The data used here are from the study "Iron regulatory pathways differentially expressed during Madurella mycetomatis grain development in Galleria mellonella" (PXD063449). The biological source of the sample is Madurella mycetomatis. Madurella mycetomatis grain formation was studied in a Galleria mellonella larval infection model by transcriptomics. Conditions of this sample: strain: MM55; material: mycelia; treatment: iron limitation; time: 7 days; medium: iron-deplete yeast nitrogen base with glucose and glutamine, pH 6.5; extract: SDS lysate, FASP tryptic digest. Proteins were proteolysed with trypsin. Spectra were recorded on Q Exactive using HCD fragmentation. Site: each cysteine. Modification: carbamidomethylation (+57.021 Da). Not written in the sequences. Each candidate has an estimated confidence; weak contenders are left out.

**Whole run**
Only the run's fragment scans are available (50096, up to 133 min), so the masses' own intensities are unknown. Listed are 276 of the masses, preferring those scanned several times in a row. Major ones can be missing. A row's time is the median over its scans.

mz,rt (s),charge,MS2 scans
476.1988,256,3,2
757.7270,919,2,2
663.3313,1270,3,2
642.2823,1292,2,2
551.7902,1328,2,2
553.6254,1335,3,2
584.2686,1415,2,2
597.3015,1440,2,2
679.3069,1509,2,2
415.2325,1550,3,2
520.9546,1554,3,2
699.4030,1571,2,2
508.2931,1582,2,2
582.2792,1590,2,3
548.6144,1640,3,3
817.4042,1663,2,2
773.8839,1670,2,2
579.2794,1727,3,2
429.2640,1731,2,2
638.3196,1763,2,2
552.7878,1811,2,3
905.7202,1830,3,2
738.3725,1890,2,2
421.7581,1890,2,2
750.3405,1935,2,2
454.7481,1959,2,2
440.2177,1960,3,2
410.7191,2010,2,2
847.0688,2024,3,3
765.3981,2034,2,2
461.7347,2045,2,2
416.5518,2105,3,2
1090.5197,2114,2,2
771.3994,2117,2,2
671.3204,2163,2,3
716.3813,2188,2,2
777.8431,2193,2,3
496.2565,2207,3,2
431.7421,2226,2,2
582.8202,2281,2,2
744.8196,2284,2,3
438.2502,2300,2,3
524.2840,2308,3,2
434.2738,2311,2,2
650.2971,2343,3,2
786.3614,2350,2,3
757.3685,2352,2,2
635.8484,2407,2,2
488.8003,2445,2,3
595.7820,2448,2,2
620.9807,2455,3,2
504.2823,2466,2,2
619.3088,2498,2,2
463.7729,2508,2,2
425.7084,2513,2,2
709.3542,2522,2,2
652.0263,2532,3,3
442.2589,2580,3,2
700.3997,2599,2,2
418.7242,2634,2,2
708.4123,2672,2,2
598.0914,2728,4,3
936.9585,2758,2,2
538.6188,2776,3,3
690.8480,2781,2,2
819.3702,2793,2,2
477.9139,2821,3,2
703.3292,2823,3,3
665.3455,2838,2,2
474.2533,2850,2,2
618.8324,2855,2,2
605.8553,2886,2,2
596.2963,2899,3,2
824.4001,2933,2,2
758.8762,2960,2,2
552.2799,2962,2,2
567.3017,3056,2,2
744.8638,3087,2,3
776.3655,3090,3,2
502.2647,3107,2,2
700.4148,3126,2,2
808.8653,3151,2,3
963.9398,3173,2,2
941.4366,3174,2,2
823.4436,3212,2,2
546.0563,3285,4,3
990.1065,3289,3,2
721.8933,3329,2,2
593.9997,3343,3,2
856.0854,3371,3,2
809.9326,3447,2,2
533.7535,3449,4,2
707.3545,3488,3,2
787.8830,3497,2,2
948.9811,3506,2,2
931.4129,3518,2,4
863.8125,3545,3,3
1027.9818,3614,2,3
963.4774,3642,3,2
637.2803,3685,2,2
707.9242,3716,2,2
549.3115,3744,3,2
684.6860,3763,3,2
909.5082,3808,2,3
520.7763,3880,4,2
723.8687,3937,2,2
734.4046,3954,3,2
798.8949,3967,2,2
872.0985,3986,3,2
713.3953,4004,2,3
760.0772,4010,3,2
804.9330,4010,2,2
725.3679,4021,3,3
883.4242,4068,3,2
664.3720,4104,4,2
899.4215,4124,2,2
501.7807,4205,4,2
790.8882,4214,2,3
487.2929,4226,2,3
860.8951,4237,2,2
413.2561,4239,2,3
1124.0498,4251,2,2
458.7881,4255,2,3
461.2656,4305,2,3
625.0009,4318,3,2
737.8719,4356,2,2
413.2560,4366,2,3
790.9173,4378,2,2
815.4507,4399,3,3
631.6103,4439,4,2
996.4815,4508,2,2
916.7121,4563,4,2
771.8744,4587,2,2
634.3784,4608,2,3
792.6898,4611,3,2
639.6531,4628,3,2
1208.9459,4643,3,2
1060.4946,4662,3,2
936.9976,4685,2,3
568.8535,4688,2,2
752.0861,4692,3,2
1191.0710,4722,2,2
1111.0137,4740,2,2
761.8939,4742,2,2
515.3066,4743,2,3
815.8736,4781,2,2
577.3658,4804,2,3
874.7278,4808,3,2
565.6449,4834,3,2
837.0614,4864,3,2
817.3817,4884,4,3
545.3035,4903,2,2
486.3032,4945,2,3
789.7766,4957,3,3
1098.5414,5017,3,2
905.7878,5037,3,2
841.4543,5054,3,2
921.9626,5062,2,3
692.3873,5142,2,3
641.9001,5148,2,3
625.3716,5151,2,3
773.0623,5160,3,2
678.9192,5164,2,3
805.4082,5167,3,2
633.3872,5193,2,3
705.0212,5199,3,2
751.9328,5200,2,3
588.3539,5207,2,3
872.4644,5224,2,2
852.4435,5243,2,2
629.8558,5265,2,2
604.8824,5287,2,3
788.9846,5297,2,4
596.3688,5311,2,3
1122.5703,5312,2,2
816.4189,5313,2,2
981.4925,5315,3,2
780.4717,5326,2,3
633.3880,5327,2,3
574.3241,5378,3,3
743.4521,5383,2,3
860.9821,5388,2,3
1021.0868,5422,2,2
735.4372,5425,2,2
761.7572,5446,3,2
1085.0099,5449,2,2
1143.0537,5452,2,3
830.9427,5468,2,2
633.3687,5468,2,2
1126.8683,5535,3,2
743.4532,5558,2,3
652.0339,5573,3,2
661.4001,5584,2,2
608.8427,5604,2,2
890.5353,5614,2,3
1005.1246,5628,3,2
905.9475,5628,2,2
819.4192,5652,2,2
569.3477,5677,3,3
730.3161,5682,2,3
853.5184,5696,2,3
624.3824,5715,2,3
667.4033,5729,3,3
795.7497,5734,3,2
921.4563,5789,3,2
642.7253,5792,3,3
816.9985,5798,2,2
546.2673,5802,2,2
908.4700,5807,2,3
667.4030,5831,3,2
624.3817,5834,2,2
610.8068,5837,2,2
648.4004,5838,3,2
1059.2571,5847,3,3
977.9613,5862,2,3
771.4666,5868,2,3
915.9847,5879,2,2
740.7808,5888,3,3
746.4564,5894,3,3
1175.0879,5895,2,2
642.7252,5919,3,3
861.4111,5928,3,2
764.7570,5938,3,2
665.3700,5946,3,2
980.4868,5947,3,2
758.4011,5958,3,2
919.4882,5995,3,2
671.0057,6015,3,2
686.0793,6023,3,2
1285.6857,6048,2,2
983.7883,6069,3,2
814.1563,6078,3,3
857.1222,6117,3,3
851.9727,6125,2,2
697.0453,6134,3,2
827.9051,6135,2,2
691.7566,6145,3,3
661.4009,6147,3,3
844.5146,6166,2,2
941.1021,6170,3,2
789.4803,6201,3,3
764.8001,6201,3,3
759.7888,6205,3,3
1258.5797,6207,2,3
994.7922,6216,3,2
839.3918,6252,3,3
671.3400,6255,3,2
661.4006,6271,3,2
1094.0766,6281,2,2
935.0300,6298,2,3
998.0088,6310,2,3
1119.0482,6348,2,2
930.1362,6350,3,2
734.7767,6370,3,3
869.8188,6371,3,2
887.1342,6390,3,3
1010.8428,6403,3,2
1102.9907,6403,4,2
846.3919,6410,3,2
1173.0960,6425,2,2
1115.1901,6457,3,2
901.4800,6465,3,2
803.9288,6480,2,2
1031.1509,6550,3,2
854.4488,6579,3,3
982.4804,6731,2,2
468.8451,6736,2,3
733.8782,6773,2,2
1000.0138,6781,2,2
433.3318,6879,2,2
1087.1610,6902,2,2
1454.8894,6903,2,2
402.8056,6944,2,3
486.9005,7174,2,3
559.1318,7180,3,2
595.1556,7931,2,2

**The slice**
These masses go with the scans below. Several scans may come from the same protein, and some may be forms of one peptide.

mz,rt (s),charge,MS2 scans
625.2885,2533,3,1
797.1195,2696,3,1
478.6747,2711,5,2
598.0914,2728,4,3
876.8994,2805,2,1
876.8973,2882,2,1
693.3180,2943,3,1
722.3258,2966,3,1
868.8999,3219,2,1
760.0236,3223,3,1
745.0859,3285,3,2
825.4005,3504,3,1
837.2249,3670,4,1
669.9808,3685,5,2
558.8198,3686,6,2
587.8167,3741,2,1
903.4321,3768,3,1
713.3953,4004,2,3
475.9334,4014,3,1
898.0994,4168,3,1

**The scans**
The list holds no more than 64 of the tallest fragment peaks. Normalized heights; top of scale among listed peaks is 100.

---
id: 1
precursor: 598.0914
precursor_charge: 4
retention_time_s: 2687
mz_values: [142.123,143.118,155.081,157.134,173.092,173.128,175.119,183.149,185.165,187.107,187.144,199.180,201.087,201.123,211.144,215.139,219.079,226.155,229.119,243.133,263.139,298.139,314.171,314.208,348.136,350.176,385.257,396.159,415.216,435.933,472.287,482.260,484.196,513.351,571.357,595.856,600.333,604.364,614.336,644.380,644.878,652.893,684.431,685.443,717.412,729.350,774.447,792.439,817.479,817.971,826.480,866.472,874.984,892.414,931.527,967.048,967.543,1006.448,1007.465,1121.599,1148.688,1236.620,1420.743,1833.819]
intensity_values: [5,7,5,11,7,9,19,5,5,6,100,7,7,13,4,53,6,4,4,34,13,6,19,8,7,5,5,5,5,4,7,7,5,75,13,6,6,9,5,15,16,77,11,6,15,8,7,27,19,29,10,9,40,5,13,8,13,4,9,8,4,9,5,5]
Interpreted peaks:
y_1 +R	175.119
y_3 +PL	385.257
y_4 +K	513.351
y_7 +PTD	826.480
y_10^2 +PKR	604.364
y_11^2 +P	652.893
y_12^2 +E	717.412
y_14^2 +SI	817.479
y_15^2 +D	874.984
y_16^2 +I	931.527
y_17^2 +A	967.048
b_2 +TL	215.139
y_10-NH3^2	595.856
y_11-NH3^2	644.380
y_15-NH3^2	866.472
a_2	187.144
internal EA-CO	173.092
internal SI-CO	173.128
internal PL-CO	183.149
internal EA	201.087
internal SI	201.123
internal PL	211.144
internal PK	226.155
internal ID	229.119
internal LE	243.133
internal LEA	314.171
y_11-NH3^2 isotope	644.878
y_17^2 isotope	967.543
Ranking:
* TLLEAIDSIEPPKRPTDKPLR (99%)

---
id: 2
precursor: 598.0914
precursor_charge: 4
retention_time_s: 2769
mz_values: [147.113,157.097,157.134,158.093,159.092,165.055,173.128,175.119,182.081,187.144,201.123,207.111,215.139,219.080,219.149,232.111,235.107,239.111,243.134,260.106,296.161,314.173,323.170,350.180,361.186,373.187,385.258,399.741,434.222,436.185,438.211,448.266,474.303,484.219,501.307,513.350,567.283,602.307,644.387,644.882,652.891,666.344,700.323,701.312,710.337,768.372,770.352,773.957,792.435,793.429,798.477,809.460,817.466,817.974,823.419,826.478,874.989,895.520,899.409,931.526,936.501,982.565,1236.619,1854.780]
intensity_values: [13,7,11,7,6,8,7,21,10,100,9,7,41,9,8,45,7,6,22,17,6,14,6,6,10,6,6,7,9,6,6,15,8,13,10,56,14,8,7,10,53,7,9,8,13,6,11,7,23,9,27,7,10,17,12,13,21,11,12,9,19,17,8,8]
The same precursor as scan 1. Shared peaks include scan 1's y_1, y_3, y_4, y_7, y_11^2, y_14^2, y_15^2 and y_16^2.
Interpreted peaks:
y_1 +R	175.119
y_3 +PL	385.258
y_4 +K	513.350
y_7 +PTD	826.478
y_11^2	652.891
y_13^2 +IE	773.957
y_14^2 +S	817.466
y_15^2 +D	874.989
y_16^2 +I	931.526
b_2 +TL	215.139
y_1-NH3	158.093
y_7-NH3	809.460
y_11-NH3^2	644.387
a_2	187.144
internal SI-CO	173.128
internal SI	201.123
internal LE	243.134
internal LEA-H2O	296.161
internal LEA	314.173
y_11-NH3^2 isotope	644.882
y_14^2 isotope	817.974
Ranking:
* TLLEAIDSIEPPKRPTDKPLR (99%)

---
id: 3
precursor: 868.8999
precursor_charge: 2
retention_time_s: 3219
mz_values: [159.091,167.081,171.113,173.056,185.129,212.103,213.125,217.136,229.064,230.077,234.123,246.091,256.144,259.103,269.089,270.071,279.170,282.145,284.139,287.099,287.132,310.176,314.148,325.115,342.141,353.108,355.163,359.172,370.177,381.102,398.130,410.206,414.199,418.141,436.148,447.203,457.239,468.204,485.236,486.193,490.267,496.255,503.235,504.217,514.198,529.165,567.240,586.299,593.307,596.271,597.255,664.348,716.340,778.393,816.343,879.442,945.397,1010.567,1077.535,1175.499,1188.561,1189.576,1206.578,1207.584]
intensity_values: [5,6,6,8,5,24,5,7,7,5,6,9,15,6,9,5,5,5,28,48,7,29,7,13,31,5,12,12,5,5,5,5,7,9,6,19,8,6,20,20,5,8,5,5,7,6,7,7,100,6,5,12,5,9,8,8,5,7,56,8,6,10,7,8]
Interpreted peaks:
y_2 +YK	310.176
y_3 +W	496.255
y_4 +P	593.307
y_5 +A	664.348
y_6 +N	778.393
y_7 +T	879.442
y_9 +PT	1077.535
y_10 +E	1206.578
b_2 +GD	173.056
b_3 +N	287.099
b_4 +M	418.141
y_10-H2O	1188.561
b_3-H2O	269.089
b_3-NH3	270.071
b_5-NH3	514.198
a_3	259.103
internal DN	230.077
internal NM	246.091
internal PW-CO	256.144
internal PW	284.139
internal TNA	287.132
internal NML	359.172
internal PTTN	414.199
internal PWY	447.203
internal PTTNA	485.236
Imm-W	159.091
y_10 isotope	1207.584
Ranking:
* GDNMLEPTTNAPWYK (99%)

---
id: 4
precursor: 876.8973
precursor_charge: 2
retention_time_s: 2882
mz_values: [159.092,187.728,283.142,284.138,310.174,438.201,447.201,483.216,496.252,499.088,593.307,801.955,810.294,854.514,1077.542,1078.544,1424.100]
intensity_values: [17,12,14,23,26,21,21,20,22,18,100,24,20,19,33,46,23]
Relative to scan 3, this peptide measures about 15.99 Da heavier. Shared peaks include scan 3's y_2, y_3, y_4 and y_9.
Interpreted peaks:
y_2 +YK	310.174
y_3 +W	496.252
y_4 +P	593.307
y_9	1077.542
b_5-CH4SO	483.216
internal NAP	283.142
internal PW	284.138
internal PWY	447.201
Imm-W	159.092
Ranking:
* GDNM[Oxidation]LEPTTNAPWYK (85%)

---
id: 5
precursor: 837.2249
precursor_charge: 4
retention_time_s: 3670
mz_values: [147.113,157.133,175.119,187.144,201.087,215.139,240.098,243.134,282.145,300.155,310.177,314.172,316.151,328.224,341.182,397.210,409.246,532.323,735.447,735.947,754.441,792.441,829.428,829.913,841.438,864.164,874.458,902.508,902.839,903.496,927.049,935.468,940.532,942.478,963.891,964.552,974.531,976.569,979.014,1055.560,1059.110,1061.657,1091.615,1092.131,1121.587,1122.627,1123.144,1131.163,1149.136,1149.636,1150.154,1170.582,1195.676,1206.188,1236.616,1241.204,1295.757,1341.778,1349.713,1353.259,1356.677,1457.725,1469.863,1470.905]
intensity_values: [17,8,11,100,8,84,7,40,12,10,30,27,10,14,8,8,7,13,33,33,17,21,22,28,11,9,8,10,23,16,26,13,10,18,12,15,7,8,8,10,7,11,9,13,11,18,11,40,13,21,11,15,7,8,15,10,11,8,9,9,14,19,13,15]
Compared with scan 1, this peptide measures about 956.53 Da heavier. Shared peaks include scan 1's b_2. Moved by the same mass, divided by the ion's charge: scan 1's y_11^2 to 1131.163 (y_19^2 here), y_12^2 to 1195.676 (y_20^2 here), y_15^2 to 1353.259 (y_23^2 here).
Interpreted peaks:
y_1 +K	147.113
y_2 +Y	310.177
y_3 +V	409.246
y_12^2	735.447
y_19^2	1131.163
y_19^3	754.441
y_20^2 +E	1195.676
y_22^3 +SI	864.164
y_23^2 +D	1353.259
y_23^3	902.508
b_2 +TL	215.139
b_3 +L	328.224
a_2	187.144
internal EA	201.087
internal LE	243.134
internal AID	300.155
internal LEA	314.172
internal IDS	316.151
internal DKP	341.182
y_12^2 isotope	735.947
y_23^3 isotope	902.839
Ranking:
* TLLEAIDSIEPPKRPTDKPLRLPLQDVYK (90%)
Another precursor seems to contribute: ITGSIVFEQESESAPTTITWDITGHDASAKR, 4+, precursor 837.66. Ions: y_1 175.119, y_5 532.323, y_9 942.478, y_10 1055.560, y_11 1170.582, y_12 1356.677, y_13 1457.725

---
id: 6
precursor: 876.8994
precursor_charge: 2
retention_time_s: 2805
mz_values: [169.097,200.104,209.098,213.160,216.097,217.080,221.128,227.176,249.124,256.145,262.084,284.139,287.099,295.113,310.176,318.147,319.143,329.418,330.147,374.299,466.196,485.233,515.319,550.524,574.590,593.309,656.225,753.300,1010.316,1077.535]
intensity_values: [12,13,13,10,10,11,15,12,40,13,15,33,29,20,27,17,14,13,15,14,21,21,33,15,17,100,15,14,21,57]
Same precursor as scan 4. Shared peaks include scan 4's y_2, y_4 and y_9.
Interpreted peaks:
y_2 +YK	310.176
y_4 +PW	593.309
y_9	1077.535
b_3 +GDN	287.099
internal PTTNA	485.233
Ranking:
* GDNM[Oxidation]LEPTTNAPWYK (75%)

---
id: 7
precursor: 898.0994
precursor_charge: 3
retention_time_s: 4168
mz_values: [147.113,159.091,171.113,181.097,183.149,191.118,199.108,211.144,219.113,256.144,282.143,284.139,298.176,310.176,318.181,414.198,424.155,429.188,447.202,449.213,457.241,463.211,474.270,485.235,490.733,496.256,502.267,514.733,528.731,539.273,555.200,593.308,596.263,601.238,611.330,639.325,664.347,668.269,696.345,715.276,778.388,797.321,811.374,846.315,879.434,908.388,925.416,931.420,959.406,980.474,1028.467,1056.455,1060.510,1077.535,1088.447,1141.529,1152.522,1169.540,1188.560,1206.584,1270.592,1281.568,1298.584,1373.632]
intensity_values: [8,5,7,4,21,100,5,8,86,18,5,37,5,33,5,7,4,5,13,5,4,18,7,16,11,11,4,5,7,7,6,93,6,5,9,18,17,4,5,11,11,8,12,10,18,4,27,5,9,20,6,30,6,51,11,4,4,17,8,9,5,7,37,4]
Compared with scan 3, the neutral mass is about 955.49 Da heavier. Shared peaks include scan 3's y_2, y_3, y_4, y_5, y_6, y_7, y_9 and y_10. Moved by the same mass: that scan's b_4 to 1373.632 (b_13 here).
Interpreted peaks:
y_1 +K	147.113
y_2 +Y	310.176
y_3 +W	496.256
y_4 +P	593.308
y_5 +A	664.347
y_6 +N	778.388
y_7 +T	879.434
y_9 +PT	1077.535
y_9^2	539.273
y_10 +E	1206.584
b_2 +AF	219.113
b_3 +V	318.181
b_13	1373.632
y_9-NH3	1060.510
y_10-H2O	1188.560
a_2	191.118
internal PT-CO	171.113
internal PT-H2O	181.097
internal PI-CO	183.149
internal PT	199.108
internal PI	211.144
internal PW-CO	256.144
internal PW	284.139
internal PIS	298.176
internal PTTN	414.198
internal HGDN	424.155
internal SGFH	429.188
internal PWY	447.202
internal PTTNA	485.235
internal PISGF	502.267
internal PISGFH	639.325
Imm-W	159.091
Ranking:
* AFVPISGFHGDNMLEPTTNAPWYK (99%)

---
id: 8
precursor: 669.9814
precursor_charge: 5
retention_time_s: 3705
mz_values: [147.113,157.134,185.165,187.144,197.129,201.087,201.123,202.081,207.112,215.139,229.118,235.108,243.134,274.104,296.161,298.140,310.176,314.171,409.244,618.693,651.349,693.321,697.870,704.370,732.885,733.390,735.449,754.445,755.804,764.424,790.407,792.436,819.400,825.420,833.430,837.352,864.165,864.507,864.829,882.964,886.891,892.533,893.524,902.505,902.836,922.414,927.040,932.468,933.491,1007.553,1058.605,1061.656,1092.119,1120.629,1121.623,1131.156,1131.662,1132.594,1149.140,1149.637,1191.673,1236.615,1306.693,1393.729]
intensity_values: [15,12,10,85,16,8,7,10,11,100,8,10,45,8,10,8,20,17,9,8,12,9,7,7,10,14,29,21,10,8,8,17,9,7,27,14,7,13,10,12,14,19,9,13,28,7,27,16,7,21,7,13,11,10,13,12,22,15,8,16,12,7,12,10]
Same neutral mass as scan 5, at another charge. The peaks in common include scan 5's y_1, y_2, y_3, y_12^2, y_19^2, y_19^3, y_22^3 and y_23^3.
Interpreted peaks:
y_1 +K	147.113
y_2 +Y	310.176
y_3 +V	409.244
y_9	1131.662
y_12^2 +KPL	735.449
y_19^2	1131.156
y_19^3	754.445
y_22^3 +SIE	864.165
y_23^3 +D	902.505
b_2 +TL	215.139
b_2-H2O	197.129
a_2	187.144
internal LEA-H2O	296.161
internal LEA	314.171
y_22^3 isotope	864.507
y_23^3 isotope	902.836
Ranking:
* TLLEAIDSIEPPKRPTDKPLRLPLQDVYK (90%)

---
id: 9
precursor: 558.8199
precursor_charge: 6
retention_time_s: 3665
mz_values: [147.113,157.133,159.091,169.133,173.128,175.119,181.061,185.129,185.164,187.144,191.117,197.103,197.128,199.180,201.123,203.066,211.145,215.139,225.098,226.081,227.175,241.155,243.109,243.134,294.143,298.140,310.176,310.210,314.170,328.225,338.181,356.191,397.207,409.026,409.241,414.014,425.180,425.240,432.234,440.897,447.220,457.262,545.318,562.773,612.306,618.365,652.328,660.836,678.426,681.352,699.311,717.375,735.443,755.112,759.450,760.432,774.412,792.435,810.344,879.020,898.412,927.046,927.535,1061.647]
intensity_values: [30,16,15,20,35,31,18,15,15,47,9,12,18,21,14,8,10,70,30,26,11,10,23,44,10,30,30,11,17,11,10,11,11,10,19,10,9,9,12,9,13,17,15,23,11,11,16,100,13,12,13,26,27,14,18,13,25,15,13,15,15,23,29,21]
Interpreted peaks:
y_1 +K	147.113
y_2 +Y	310.176
y_3 +V	409.241
y_5 +QD	652.328
y_12^2	735.443
b_2 +TL	215.139
b_3 +L	328.225
b_4 +E	457.262
b_2-H2O	197.128
b_3-H2O	310.210
a_2	187.144
internal LEA	314.170
Ranking:
* TLLEAIDSIEPPKRPTDKPLRLPLQDVYK picked at isotope +2 (90%)

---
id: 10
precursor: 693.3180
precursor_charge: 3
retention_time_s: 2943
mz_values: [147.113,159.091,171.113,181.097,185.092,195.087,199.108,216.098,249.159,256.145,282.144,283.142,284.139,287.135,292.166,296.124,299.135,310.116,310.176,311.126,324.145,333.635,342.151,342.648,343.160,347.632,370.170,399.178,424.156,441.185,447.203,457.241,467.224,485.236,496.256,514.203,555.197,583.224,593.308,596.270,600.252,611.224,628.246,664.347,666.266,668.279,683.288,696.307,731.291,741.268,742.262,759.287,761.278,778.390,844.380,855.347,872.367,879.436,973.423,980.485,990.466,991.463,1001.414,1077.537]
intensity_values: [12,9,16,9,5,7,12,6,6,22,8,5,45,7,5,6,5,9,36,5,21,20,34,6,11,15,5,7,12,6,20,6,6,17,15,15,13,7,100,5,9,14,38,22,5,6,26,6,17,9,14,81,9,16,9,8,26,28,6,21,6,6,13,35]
Against scan 3, this peptide measures about 341.15 Da heavier. Recurring here: that scan's y_2, y_3, y_4, y_5, y_6, y_7 and y_9. Moved by the same mass: scan 3's b_2 to 514.203 (b_5 here), b_3 to 628.246 (b_6 here), b_4 to 759.287 (b_7 here).
Interpreted peaks:
y_1 +K	147.113
y_2 +Y	310.176
y_3 +W	496.256
y_4 +P	593.308
y_5 +A	664.347
y_6 +N	778.390
y_7 +T	879.436
y_8 +T	980.485
y_9 +P	1077.537
b_4	399.178
b_5 +D	514.203
b_6 +N	628.246
b_7 +M	759.287
b_8 +L	872.367
b_9 +E	1001.414
y_2-H2O	292.166
b_3-H2O	324.145
b_6-NH3	611.224
b_7-NH3	742.262
b_8-NH3	855.347
a_6	600.252
a_7	731.291
a_8	844.380
a_9	973.423
internal PT-CO	171.113
internal PT-H2O	181.097
internal HG	195.087
internal PT	199.108
internal TN	216.098
internal PW-CO	256.145
internal NAP	283.142
internal PW	284.139
internal TNA	287.135
internal HGD	310.116
internal HGDN	424.156
internal PWY	447.203
internal PTTNA	485.236
Imm-W	159.091
Ranking:
* GFHGDNMLEPTTNAPWYK (99%)

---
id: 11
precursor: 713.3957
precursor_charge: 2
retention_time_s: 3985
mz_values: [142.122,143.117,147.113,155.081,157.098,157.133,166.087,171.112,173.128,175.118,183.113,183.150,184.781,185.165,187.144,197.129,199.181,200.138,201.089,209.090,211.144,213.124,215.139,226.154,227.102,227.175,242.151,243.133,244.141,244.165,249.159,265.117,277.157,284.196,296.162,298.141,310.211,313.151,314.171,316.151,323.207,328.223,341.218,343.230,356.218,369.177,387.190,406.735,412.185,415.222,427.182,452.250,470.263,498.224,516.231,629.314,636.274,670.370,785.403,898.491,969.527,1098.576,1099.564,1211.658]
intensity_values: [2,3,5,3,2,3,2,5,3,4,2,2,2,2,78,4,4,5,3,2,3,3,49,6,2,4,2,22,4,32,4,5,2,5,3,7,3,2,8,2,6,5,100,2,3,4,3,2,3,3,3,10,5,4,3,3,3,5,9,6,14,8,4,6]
Compared with scan 5, this peptide measures about 1920.09 Da lighter. Recurring here: scan 5's b_2, b_3 and y_1.
Interpreted peaks:
y_1 +K	147.113
y_2 +P	244.165
y_3 +P	341.218
y_4 +E	470.263
y_6 +SI	670.370
y_7 +D	785.403
y_8 +I	898.491
y_9 +A	969.527
y_10 +E	1098.576
y_11 +L	1211.658
b_2 +TL	215.139
b_3 +L	328.223
y_2-H2O	226.154
y_3-H2O	323.207
y_4-H2O	452.250
b_2-H2O	197.129
b_3-H2O	310.211
a_2	187.144
internal LL-CO	199.181
internal EA	201.089
internal EP	227.102
internal LL	227.175
internal LE	243.133
internal LEA-H2O	296.162
internal IDS-H2O	298.141
internal LEA	314.171
internal IDS	316.151
internal LLE	356.218
internal AIDS	387.190
Ranking:
* TLLEAIDSIEPPK (99%)

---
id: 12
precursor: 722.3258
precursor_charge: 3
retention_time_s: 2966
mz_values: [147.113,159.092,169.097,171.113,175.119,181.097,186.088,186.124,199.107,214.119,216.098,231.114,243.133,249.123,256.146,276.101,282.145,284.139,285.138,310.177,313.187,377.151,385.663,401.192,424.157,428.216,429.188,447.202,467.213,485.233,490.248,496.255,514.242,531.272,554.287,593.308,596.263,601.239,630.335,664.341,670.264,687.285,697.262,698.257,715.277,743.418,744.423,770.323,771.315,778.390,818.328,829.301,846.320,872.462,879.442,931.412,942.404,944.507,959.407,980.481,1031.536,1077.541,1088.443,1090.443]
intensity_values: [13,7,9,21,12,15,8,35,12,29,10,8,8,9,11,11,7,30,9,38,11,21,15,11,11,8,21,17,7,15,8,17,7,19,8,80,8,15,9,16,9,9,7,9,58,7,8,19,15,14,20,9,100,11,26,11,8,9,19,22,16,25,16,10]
Relative to scan 10, this peptide measures about 87.02 Da heavier. Shared peaks include scan 10's y_2, y_3, y_4, y_5, y_6, y_7, y_8 and y_9. Moved by the same mass: scan 10's b_5 to 601.239 (b_6 here), b_6 to 715.277 (b_7 here), b_7 to 846.320 (b_8 here), b_8 to 959.407 (b_9 here), b_9 to 1088.443 (b_10 here).
Interpreted peaks:
y_1 +K	147.113
y_2 +Y	310.177
y_3 +W	496.255
y_4 +P	593.308
y_5 +A	664.341
y_6 +N	778.390
y_7 +T	879.442
y_8 +T	980.481
y_9 +P	1077.541
b_4	429.188
b_6 +GD	601.239
b_7 +N	715.277
b_8 +M	846.320
b_9 +L	959.407
b_10 +E	1088.443
b_7-H2O	697.262
b_7-NH3	698.257
b_8-NH3	829.301
a_4	401.192
a_7	687.285
a_8	818.328
a_9	931.412
internal AP	169.097
internal PT-CO	171.113
internal PT-H2O	181.097
internal NA	186.088
internal PT	199.107
internal TN	216.098
internal LE	243.133
internal PW-CO	256.146
internal PW	284.139
internal HGDN	424.157
internal PWY	447.202
internal PTTNA	485.233
Imm-W	159.092
Ranking:
* SGFHGDNMLEPTTNAPWYK (90%)

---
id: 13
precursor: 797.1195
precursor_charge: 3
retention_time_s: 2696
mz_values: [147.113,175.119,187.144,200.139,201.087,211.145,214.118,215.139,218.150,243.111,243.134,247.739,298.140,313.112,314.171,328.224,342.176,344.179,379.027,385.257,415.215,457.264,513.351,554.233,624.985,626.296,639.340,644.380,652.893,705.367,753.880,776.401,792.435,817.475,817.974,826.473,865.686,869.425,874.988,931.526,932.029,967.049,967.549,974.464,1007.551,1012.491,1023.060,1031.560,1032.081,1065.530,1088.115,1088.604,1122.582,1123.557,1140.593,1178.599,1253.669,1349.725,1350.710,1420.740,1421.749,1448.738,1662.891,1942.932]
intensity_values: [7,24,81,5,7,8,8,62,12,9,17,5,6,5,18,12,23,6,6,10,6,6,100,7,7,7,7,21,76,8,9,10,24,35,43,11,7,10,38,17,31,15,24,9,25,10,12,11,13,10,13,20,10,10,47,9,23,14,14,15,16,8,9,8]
Same neutral mass as scan 1, in a different charge state and at about the same time. Recurring here: that scan's y_3, y_4, y_7, y_11^2, y_14^2, y_15^2, y_16^2 and y_17^2.
Interpreted peaks:
y_1 +R	175.119
y_3 +PL	385.257
y_4 +K	513.351
y_7 +PTD	826.473
y_11^2	652.893
y_14^2 +SIE	817.475
y_15^2 +D	874.988
y_16^2 +I	931.526
y_17^2 +A	967.049
y_18^2 +E	1031.560
y_19^2 +L	1088.115
b_2 +TL	215.139
b_3 +L	328.224
b_4 +E	457.264
y_11-NH3^2	644.380
y_18-NH3^2	1023.060
a_2	187.144
internal EA	201.087
internal PL	211.145
internal LE	243.134
internal LEA	314.171
y_14^2 isotope	817.974
y_16^2 isotope	932.029
y_17^2 isotope	967.549
Ranking:
* TLLEAIDSIEPPKRPTDKPLR (99%)

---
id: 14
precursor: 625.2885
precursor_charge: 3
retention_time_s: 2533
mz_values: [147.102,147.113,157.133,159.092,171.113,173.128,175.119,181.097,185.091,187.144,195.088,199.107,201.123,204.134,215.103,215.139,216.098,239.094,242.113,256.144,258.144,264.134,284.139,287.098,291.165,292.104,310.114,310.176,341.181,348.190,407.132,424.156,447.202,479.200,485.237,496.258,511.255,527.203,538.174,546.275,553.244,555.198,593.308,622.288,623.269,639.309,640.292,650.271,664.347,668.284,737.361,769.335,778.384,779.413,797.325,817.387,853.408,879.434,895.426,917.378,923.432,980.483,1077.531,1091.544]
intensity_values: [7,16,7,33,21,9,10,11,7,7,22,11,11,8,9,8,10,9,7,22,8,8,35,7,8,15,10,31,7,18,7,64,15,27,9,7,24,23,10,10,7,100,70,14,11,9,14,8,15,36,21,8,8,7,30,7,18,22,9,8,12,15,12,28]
Against scan 3, the neutral mass is about 137.06 Da heavier. Shared peaks include scan 3's y_2, y_3, y_4, y_5, y_6, y_7 and y_9. Moved by the same mass: that scan's b_2 to 310.114 (b_3 here), b_3 to 424.156 (b_4 here), b_4 to 555.198 (b_5 here).
Interpreted peaks:
y_1 +K	147.113
y_2 +Y	310.176
y_3 +W	496.258
y_4 +P	593.308
y_5 +A	664.347
y_6 +N	778.384
y_7 +T	879.434
y_8 +T	980.483
y_9 +P	1077.531
b_2 +HG	195.088
b_3 +D	310.114
b_4 +N	424.156
b_5 +M	555.198
b_6 +L	668.284
b_7 +E	797.325
b_3-H2O	292.104
b_4-NH3	407.132
b_5-NH3	538.174
b_6-H2O	650.271
a_5	527.203
a_7	769.335
internal PT-CO	171.113
internal PT-H2O	181.097
internal PT	199.107
internal TN	216.098
internal PW-CO	256.144
internal PW	284.139
internal GDN	287.098
internal PWY	447.202
internal PTTNA	485.237
Imm-W	159.092
Ranking:
* HGDNMLEPTTNAPWYK (99%)

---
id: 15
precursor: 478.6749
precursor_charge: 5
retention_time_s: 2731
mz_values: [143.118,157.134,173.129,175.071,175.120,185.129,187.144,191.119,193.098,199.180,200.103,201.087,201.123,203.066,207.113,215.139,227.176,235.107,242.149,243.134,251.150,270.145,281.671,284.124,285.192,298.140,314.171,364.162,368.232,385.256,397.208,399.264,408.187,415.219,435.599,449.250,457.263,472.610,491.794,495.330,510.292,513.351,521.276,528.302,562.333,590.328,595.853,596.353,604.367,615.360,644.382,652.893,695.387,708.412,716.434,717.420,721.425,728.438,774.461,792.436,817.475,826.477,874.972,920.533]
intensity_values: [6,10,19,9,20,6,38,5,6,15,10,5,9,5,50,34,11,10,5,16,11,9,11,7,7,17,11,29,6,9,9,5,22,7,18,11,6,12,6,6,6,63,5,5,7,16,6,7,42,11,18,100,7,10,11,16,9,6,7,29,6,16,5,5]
The same neutral mass as scan 13, in a different charge state. The peaks in common include scan 13's b_2, b_4, y_1, y_3, y_4, y_7, y_11^2 and y_14^2.
Interpreted peaks:
y_1 +R	175.120
y_3 +PL	385.256
y_4 +K	513.351
y_7 +PTD	826.477
y_8^2 +R	491.794
y_10^2 +PK	604.367
y_11^2 +P	652.893
y_11^3	435.599
y_12^2 +E	717.420
y_14^2 +SI	817.475
b_2 +TL	215.139
b_4 +LE	457.263
b_5 +A	528.302
y_3-NH3	368.232
y_10-NH3^2	595.853
y_11-NH3^2	644.382
y_12-H2O^2	708.412
b_5-H2O	510.292
b_13-H2O^2	695.387
a_2	187.144
internal AI-CO	157.134
internal SI-CO	173.129
internal DS-CO	175.071
internal AI	185.129
internal LL-CO	199.180
internal EA	201.087
internal SI	201.123
internal DS	203.066
internal LL	227.176
internal LE	243.134
internal LEA	314.171
y_10-NH3^2 isotope	596.353
Ranking:
* TLLEAIDSIEPPKRPTDKPLR (99%)

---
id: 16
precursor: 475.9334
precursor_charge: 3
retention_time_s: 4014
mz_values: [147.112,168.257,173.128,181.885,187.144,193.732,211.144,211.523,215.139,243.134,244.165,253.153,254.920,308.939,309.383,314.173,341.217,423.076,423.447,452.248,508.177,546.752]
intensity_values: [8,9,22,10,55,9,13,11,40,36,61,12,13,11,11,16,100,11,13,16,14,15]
Same neutral mass as scan 11, in a different charge state and at about the same time. Shared peaks include that scan's b_2, y_1, y_2 and y_3.
Interpreted peaks:
y_1 +K	147.112
y_2 +P	244.165
y_3 +P	341.217
b_2 +TL	215.139
y_4-H2O	452.248
a_2	187.144
internal LE	243.134
internal LEA	314.173
Ranking:
* TLLEAIDSIEPPK (90%)

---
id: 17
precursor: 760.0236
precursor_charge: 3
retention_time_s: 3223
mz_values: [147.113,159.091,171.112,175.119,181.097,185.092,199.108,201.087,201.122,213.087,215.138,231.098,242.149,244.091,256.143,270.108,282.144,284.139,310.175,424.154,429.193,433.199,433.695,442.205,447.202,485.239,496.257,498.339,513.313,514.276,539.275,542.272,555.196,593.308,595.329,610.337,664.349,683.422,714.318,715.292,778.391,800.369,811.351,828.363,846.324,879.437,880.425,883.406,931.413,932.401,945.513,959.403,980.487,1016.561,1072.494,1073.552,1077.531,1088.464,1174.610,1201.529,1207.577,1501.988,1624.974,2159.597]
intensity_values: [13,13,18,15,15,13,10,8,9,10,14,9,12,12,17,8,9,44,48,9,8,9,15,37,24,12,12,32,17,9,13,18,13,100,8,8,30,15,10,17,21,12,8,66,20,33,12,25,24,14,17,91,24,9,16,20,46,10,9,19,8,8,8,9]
Relative to scan 12, this peptide measures about 113.09 Da heavier. Recurring here: that scan's y_2, y_3, y_4, y_5, y_6, y_7, y_8 and y_9. Shifted by that mass: scan 12's b_4 to 542.272 (b_5 here), b_6 to 714.318 (b_7 here), b_7 to 828.363 (b_8 here), b_8 to 959.403 (b_9 here), b_9 to 1072.494 (b_10 here).
Interpreted peaks:
y_1 +K	147.113
y_2 +Y	310.175
y_3 +W	496.257
y_4 +P	593.308
y_5 +A	664.349
y_6 +N	778.391
y_7 +T	879.437
y_8 +T	980.487
y_9 +P	1077.531
y_9^2	539.275
b_2 +IS	201.122
b_5 +GFH	542.272
b_7 +GD	714.318
b_8 +N	828.363
b_9 +M	959.403
b_10 +L	1072.494
b_11 +E	1201.529
b_17-NH3^2	883.406
a_5	514.276
a_8	800.369
a_9	931.413
internal PT-CO	171.112
internal PT-H2O	181.097
internal PT	199.108
internal PW-CO	256.143
internal PW	284.139
internal HGDN	424.154
internal PWY	447.202
internal PTTNA	485.239
Imm-W	159.091
Ranking:
* ISGFHGDNMLEPTTNAPWYK (99%)

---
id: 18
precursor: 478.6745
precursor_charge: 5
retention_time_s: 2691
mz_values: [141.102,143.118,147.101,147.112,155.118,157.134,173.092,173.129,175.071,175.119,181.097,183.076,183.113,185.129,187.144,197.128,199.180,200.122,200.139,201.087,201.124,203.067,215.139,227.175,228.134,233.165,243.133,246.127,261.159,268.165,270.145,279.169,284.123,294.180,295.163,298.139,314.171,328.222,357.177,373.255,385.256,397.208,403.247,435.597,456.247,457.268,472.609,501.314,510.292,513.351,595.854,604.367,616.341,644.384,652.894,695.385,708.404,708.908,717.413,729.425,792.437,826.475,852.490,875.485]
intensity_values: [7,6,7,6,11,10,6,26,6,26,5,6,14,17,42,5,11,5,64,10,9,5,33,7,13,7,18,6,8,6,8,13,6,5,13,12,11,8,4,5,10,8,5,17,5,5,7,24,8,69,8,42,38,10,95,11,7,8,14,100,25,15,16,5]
The same neutral mass as scan 1, in a different charge state and at about the same time. Shared peaks include that scan's b_2, y_1, y_3, y_4, y_7, y_10^2, y_11^2 and y_12^2.
Interpreted peaks:
y_1 +R	175.119
y_3 +PL	385.256
y_4 +K	513.351
y_6 +TD	729.425
y_7 +P	826.475
y_10^2 +PKR	604.367
y_10^3	403.247
y_11^2 +P	652.894
y_11^3	435.597
y_12^2 +E	717.413
b_2 +TL	215.139
b_3 +L	328.222
b_4 +E	457.268
y_10-NH3^2	595.854
y_11-NH3^2	644.384
y_12-H2O^2	708.404
b_2-H2O	197.128
b_5-H2O	510.292
b_13-H2O^2	695.385
a_2	187.144
internal AI-CO	157.134
internal EA-CO	173.092
internal SI-CO	173.129
internal DS-CO	175.071
internal EA-H2O	183.076
internal SI-H2O	183.113
internal AI	185.129
internal LL-CO	199.180
internal EA	201.087
internal SI	201.124
internal DS	203.067
internal LL	227.175
internal LE	243.133
internal LEA	314.171
y_12-H2O^2 isotope	708.908
Ranking:
* TLLEAIDSIEPPKRPTDKPLR (99%)

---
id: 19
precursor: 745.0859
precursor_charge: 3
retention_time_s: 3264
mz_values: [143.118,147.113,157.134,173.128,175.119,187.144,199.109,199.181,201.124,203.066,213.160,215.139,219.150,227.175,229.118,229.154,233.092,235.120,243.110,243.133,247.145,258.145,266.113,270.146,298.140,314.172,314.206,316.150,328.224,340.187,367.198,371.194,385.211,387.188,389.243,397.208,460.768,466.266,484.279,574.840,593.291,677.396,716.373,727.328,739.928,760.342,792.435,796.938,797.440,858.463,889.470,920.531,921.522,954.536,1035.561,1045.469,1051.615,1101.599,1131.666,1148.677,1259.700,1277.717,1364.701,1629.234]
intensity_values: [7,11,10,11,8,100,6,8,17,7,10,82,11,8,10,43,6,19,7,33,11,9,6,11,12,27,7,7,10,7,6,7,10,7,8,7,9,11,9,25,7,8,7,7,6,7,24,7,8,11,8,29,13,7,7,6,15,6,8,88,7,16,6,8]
Against scan 18, the neutral mass is about 156.10 Da lighter. Shared peaks include that scan's b_2 and b_3. Moved by the same mass, divided by the ion's charge: that scan's y_3 to 229.154 (y_2 here), y_11^2 to 574.840 (y_10^2 here).
Interpreted peaks:
y_2 +PL	229.154
y_9	1051.615
y_10 +P	1148.677
y_10^2	574.840
y_11 +E	1277.717
y_14^2 +DSI	796.938
b_2 +TL	215.139
b_3 +L	328.224
y_10-NH3	1131.666
y_11-H2O	1259.700
a_2	187.144
internal SI-CO	173.128
internal PT	199.109
internal LL-CO	199.181
internal SI	201.124
internal DS	203.066
internal LL	227.175
internal ID	229.118
internal LE	243.133
internal IDS-H2O	298.140
internal LEA	314.172
internal IDS	316.150
internal IEP	340.187
internal AIDS	387.188
y_14^2 isotope	797.440
Ranking:
* TLLEAIDSIEPPKRPTDKPL (90%)

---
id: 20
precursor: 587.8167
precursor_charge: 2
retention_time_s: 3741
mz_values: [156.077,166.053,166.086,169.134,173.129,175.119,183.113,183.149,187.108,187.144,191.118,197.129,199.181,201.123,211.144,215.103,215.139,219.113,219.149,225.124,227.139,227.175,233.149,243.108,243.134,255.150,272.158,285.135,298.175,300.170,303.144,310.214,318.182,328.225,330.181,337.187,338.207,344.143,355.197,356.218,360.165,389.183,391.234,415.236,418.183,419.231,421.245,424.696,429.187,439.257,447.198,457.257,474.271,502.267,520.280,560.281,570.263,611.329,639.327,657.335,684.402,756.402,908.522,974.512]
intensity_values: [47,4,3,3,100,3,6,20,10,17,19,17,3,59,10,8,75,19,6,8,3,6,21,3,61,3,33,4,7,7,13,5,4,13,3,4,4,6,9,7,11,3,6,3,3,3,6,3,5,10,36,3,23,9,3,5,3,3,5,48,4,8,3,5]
Interpreted peaks:
y_1 +H	156.077
y_2 +F	303.144
y_3 +G	360.165
y_4 +S	447.198
y_5 +I	560.281
y_6 +P	657.335
y_7 +V	756.402
y_9 +AF	974.512
b_2 +TV	201.123
b_3 +A	272.158
b_4 +F	419.231
y_2-H2O	285.135
y_4-H2O	429.187
y_6-H2O	639.327
b_2-H2O	183.113
a_2	173.129
a_4	391.234
internal VP-CO	169.134
internal PI-CO	183.149
internal AF-CO	191.118
internal VP	197.129
internal PI	211.144
internal AF	219.113
internal PIS	298.175
internal VPI	310.214
internal VAF	318.182
internal PISG	355.197
internal AFVP	415.236
internal PISGF	502.267
Ranking:
* TVAFVPISGFH (99%)

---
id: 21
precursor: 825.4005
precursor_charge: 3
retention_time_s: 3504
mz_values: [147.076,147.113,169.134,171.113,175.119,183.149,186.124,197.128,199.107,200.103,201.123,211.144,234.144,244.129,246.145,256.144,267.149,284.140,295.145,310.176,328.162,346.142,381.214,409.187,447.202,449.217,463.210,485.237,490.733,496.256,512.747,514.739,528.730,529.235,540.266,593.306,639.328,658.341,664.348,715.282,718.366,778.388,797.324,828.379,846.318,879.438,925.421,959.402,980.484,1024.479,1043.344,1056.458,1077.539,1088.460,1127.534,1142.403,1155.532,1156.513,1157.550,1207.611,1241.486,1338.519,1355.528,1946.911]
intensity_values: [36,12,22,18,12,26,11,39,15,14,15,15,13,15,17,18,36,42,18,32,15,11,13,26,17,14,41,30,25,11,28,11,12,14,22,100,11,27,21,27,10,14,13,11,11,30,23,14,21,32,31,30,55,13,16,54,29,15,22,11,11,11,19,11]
Against scan 17, this peptide measures about 196.13 Da heavier. Recurring here: that scan's y_2, y_3, y_4, y_5, y_6, y_7, y_8 and y_9. Shifted by that mass: that scan's b_8 to 1024.479 (b_10 here), b_9 to 1155.532 (b_11 here).
Interpreted peaks:
y_1 +K	147.113
y_2 +Y	310.176
y_3 +W	496.256
y_4 +P	593.306
y_5 +A	664.348
y_6 +N	778.388
y_7 +T	879.438
y_8 +T	980.484
y_9 +P	1077.539
b_2 +VP	197.128
b_10	1024.479
b_10^2	512.747
b_11 +M	1155.532
y_2-NH3^2	147.076
a_2	169.134
a_11	1127.534
internal PWY	447.202
internal PTTNA	485.237
internal PISGFH	639.328
Ranking:
* VPISGFHGDNMLEPTTNAPWYK (99%)

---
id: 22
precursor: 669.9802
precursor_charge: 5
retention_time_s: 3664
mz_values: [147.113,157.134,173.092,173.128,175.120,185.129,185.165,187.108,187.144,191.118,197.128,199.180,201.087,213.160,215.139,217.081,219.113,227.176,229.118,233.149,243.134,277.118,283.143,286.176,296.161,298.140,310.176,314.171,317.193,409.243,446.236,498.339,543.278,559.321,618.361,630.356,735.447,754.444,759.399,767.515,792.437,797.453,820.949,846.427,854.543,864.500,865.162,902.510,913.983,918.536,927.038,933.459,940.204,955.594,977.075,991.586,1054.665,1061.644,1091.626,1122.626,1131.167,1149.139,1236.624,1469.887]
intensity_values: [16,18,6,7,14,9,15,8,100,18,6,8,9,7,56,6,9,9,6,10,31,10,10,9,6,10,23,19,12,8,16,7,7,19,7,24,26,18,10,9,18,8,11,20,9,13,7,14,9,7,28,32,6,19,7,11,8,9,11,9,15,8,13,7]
The same neutral mass as scan 5, in a different charge state and at about the same time. Shared peaks include scan 5's b_2, y_1, y_2, y_3, y_12^2, y_19^2, y_19^3 and y_23^3.
Interpreted peaks:
y_1 +K	147.113
y_2 +Y	310.176
y_3 +V	409.243
y_12	1469.887
y_12^2	735.447
y_19^2	1131.167
y_19^3	754.444
y_20^3 +E	797.453
y_23^3 +DSI	902.510
y_24^3 +I	940.204
b_2 +TL	215.139
b_2-H2O	197.128
a_2	187.144
internal LEA-H2O	296.161
internal LEA	314.171
Ranking:
* TLLEAIDSIEPPKRPTDKPLRLPLQDVYK (90%)

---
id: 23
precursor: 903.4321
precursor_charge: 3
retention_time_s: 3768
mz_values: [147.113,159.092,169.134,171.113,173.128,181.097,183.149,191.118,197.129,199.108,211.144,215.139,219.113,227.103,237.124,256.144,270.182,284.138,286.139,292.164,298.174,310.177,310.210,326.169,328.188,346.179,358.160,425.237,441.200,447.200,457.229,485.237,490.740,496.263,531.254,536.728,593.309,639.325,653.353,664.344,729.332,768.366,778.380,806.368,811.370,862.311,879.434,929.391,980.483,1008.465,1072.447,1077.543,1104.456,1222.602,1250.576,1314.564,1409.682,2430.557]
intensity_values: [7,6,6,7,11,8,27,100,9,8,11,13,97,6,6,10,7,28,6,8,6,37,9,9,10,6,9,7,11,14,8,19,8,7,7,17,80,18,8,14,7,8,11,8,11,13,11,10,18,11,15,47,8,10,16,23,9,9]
Compared with scan 7, this peptide measures about 16.00 Da heavier. The peaks in common include scan 7's b_2, y_1, y_2, y_4, y_5, y_6, y_7 and y_9.
Interpreted peaks:
y_1 +K	147.113
y_2 +Y	310.177
y_4 +PW	593.309
y_5 +A	664.344
y_6 +N	778.380
y_7 +T	879.434
y_8 +T	980.483
y_8^2	490.740
y_9 +P	1077.543
b_2 +AF	219.113
y_2-H2O	292.164
a_2	191.118
internal VP-CO	169.134
internal PT-CO	171.113
internal PT-H2O	181.097
internal PI-CO	183.149
internal VP	197.129
internal PT	199.108
internal PI	211.144
internal EP	227.103
internal PW-CO	256.144
internal PW	284.138
internal PIS	298.174
internal VPI	310.210
internal PWY	447.200
internal PTTNA	485.237
internal PISGFH	639.325
Imm-W	159.092
Ranking:
* AFVPISGFHGDNM[Oxidation]LEPTTNAPWYK (90%)

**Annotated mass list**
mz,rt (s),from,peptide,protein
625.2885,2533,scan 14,HGDNMLEPTTNAPWYK,Elongation factor 1-alpha (A0A6B9ESN0)
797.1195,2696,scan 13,TLLEAIDSIEPPKRPTDKPLR,Elongation factor 1-alpha (A0A6B9ESN0)
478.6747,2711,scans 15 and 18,TLLEAIDSIEPPKRPTDKPLR,Elongation factor 1-alpha (A0A6B9ESN0)
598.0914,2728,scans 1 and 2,TLLEAIDSIEPPKRPTDKPLR,Elongation factor 1-alpha (A0A6B9ESN0)
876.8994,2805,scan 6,GDNM[Oxidation]LEPTTNAPWYK (uncertain),"Elongation factor 1-alpha (A0A6B9ESN0), if the peptide is right"
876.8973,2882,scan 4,GDNM[Oxidation]LEPTTNAPWYK,Elongation factor 1-alpha (A0A6B9ESN0)
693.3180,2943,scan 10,GFHGDNMLEPTTNAPWYK,Elongation factor 1-alpha (A0A6B9ESN0)
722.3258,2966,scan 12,SGFHGDNMLEPTTNAPWYK,Elongation factor 1-alpha (A0A6B9ESN0)
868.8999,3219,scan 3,GDNMLEPTTNAPWYK,Elongation factor 1-alpha (A0A6B9ESN0)
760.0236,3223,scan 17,ISGFHGDNMLEPTTNAPWYK,Elongation factor 1-alpha (A0A6B9ESN0)
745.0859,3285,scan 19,TLLEAIDSIEPPKRPTDKPL,Elongation factor 1-alpha (A0A6B9ESN0)
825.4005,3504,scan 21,VPISGFHGDNMLEPTTNAPWYK,Elongation factor 1-alpha (A0A6B9ESN0)
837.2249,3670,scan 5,TLLEAIDSIEPPKRPTDKPLRLPLQDVYK,Elongation factor 1-alpha (A0A6B9ESN0)
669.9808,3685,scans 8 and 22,TLLEAIDSIEPPKRPTDKPLRLPLQDVYK,Elongation factor 1-alpha (A0A6B9ESN0)
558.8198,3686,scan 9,TLLEAIDSIEPPKRPTDKPLRLPLQDVYK picked at isotope +2,Elongation factor 1-alpha (A0A6B9ESN0)
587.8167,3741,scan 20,TVAFVPISGFH,Elongation factor 1-alpha (A0A6B9ESN0)
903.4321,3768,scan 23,AFVPISGFHGDNM[Oxidation]LEPTTNAPWYK,Elongation factor 1-alpha (A0A6B9ESN0)
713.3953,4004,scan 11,TLLEAIDSIEPPK,Elongation factor 1-alpha (A0A6B9ESN0)
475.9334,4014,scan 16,TLLEAIDSIEPPK,Elongation factor 1-alpha (A0A6B9ESN0)
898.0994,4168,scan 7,AFVPISGFHGDNMLEPTTNAPWYK,Elongation factor 1-alpha (A0A6B9ESN0)

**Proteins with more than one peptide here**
- Scans 1, 2, 3, 4, 5, 7, 8, 9, 10, 11, 12, 13, 14, 15, 16, 17, 18, 19, 20, 21, 22 and 23: 12 peptides of Elongation factor 1-alpha (A0A6B9ESN0). These scans cover residues 141-166 and 181-209 of its 367 residues. Scan 6 may belong here too.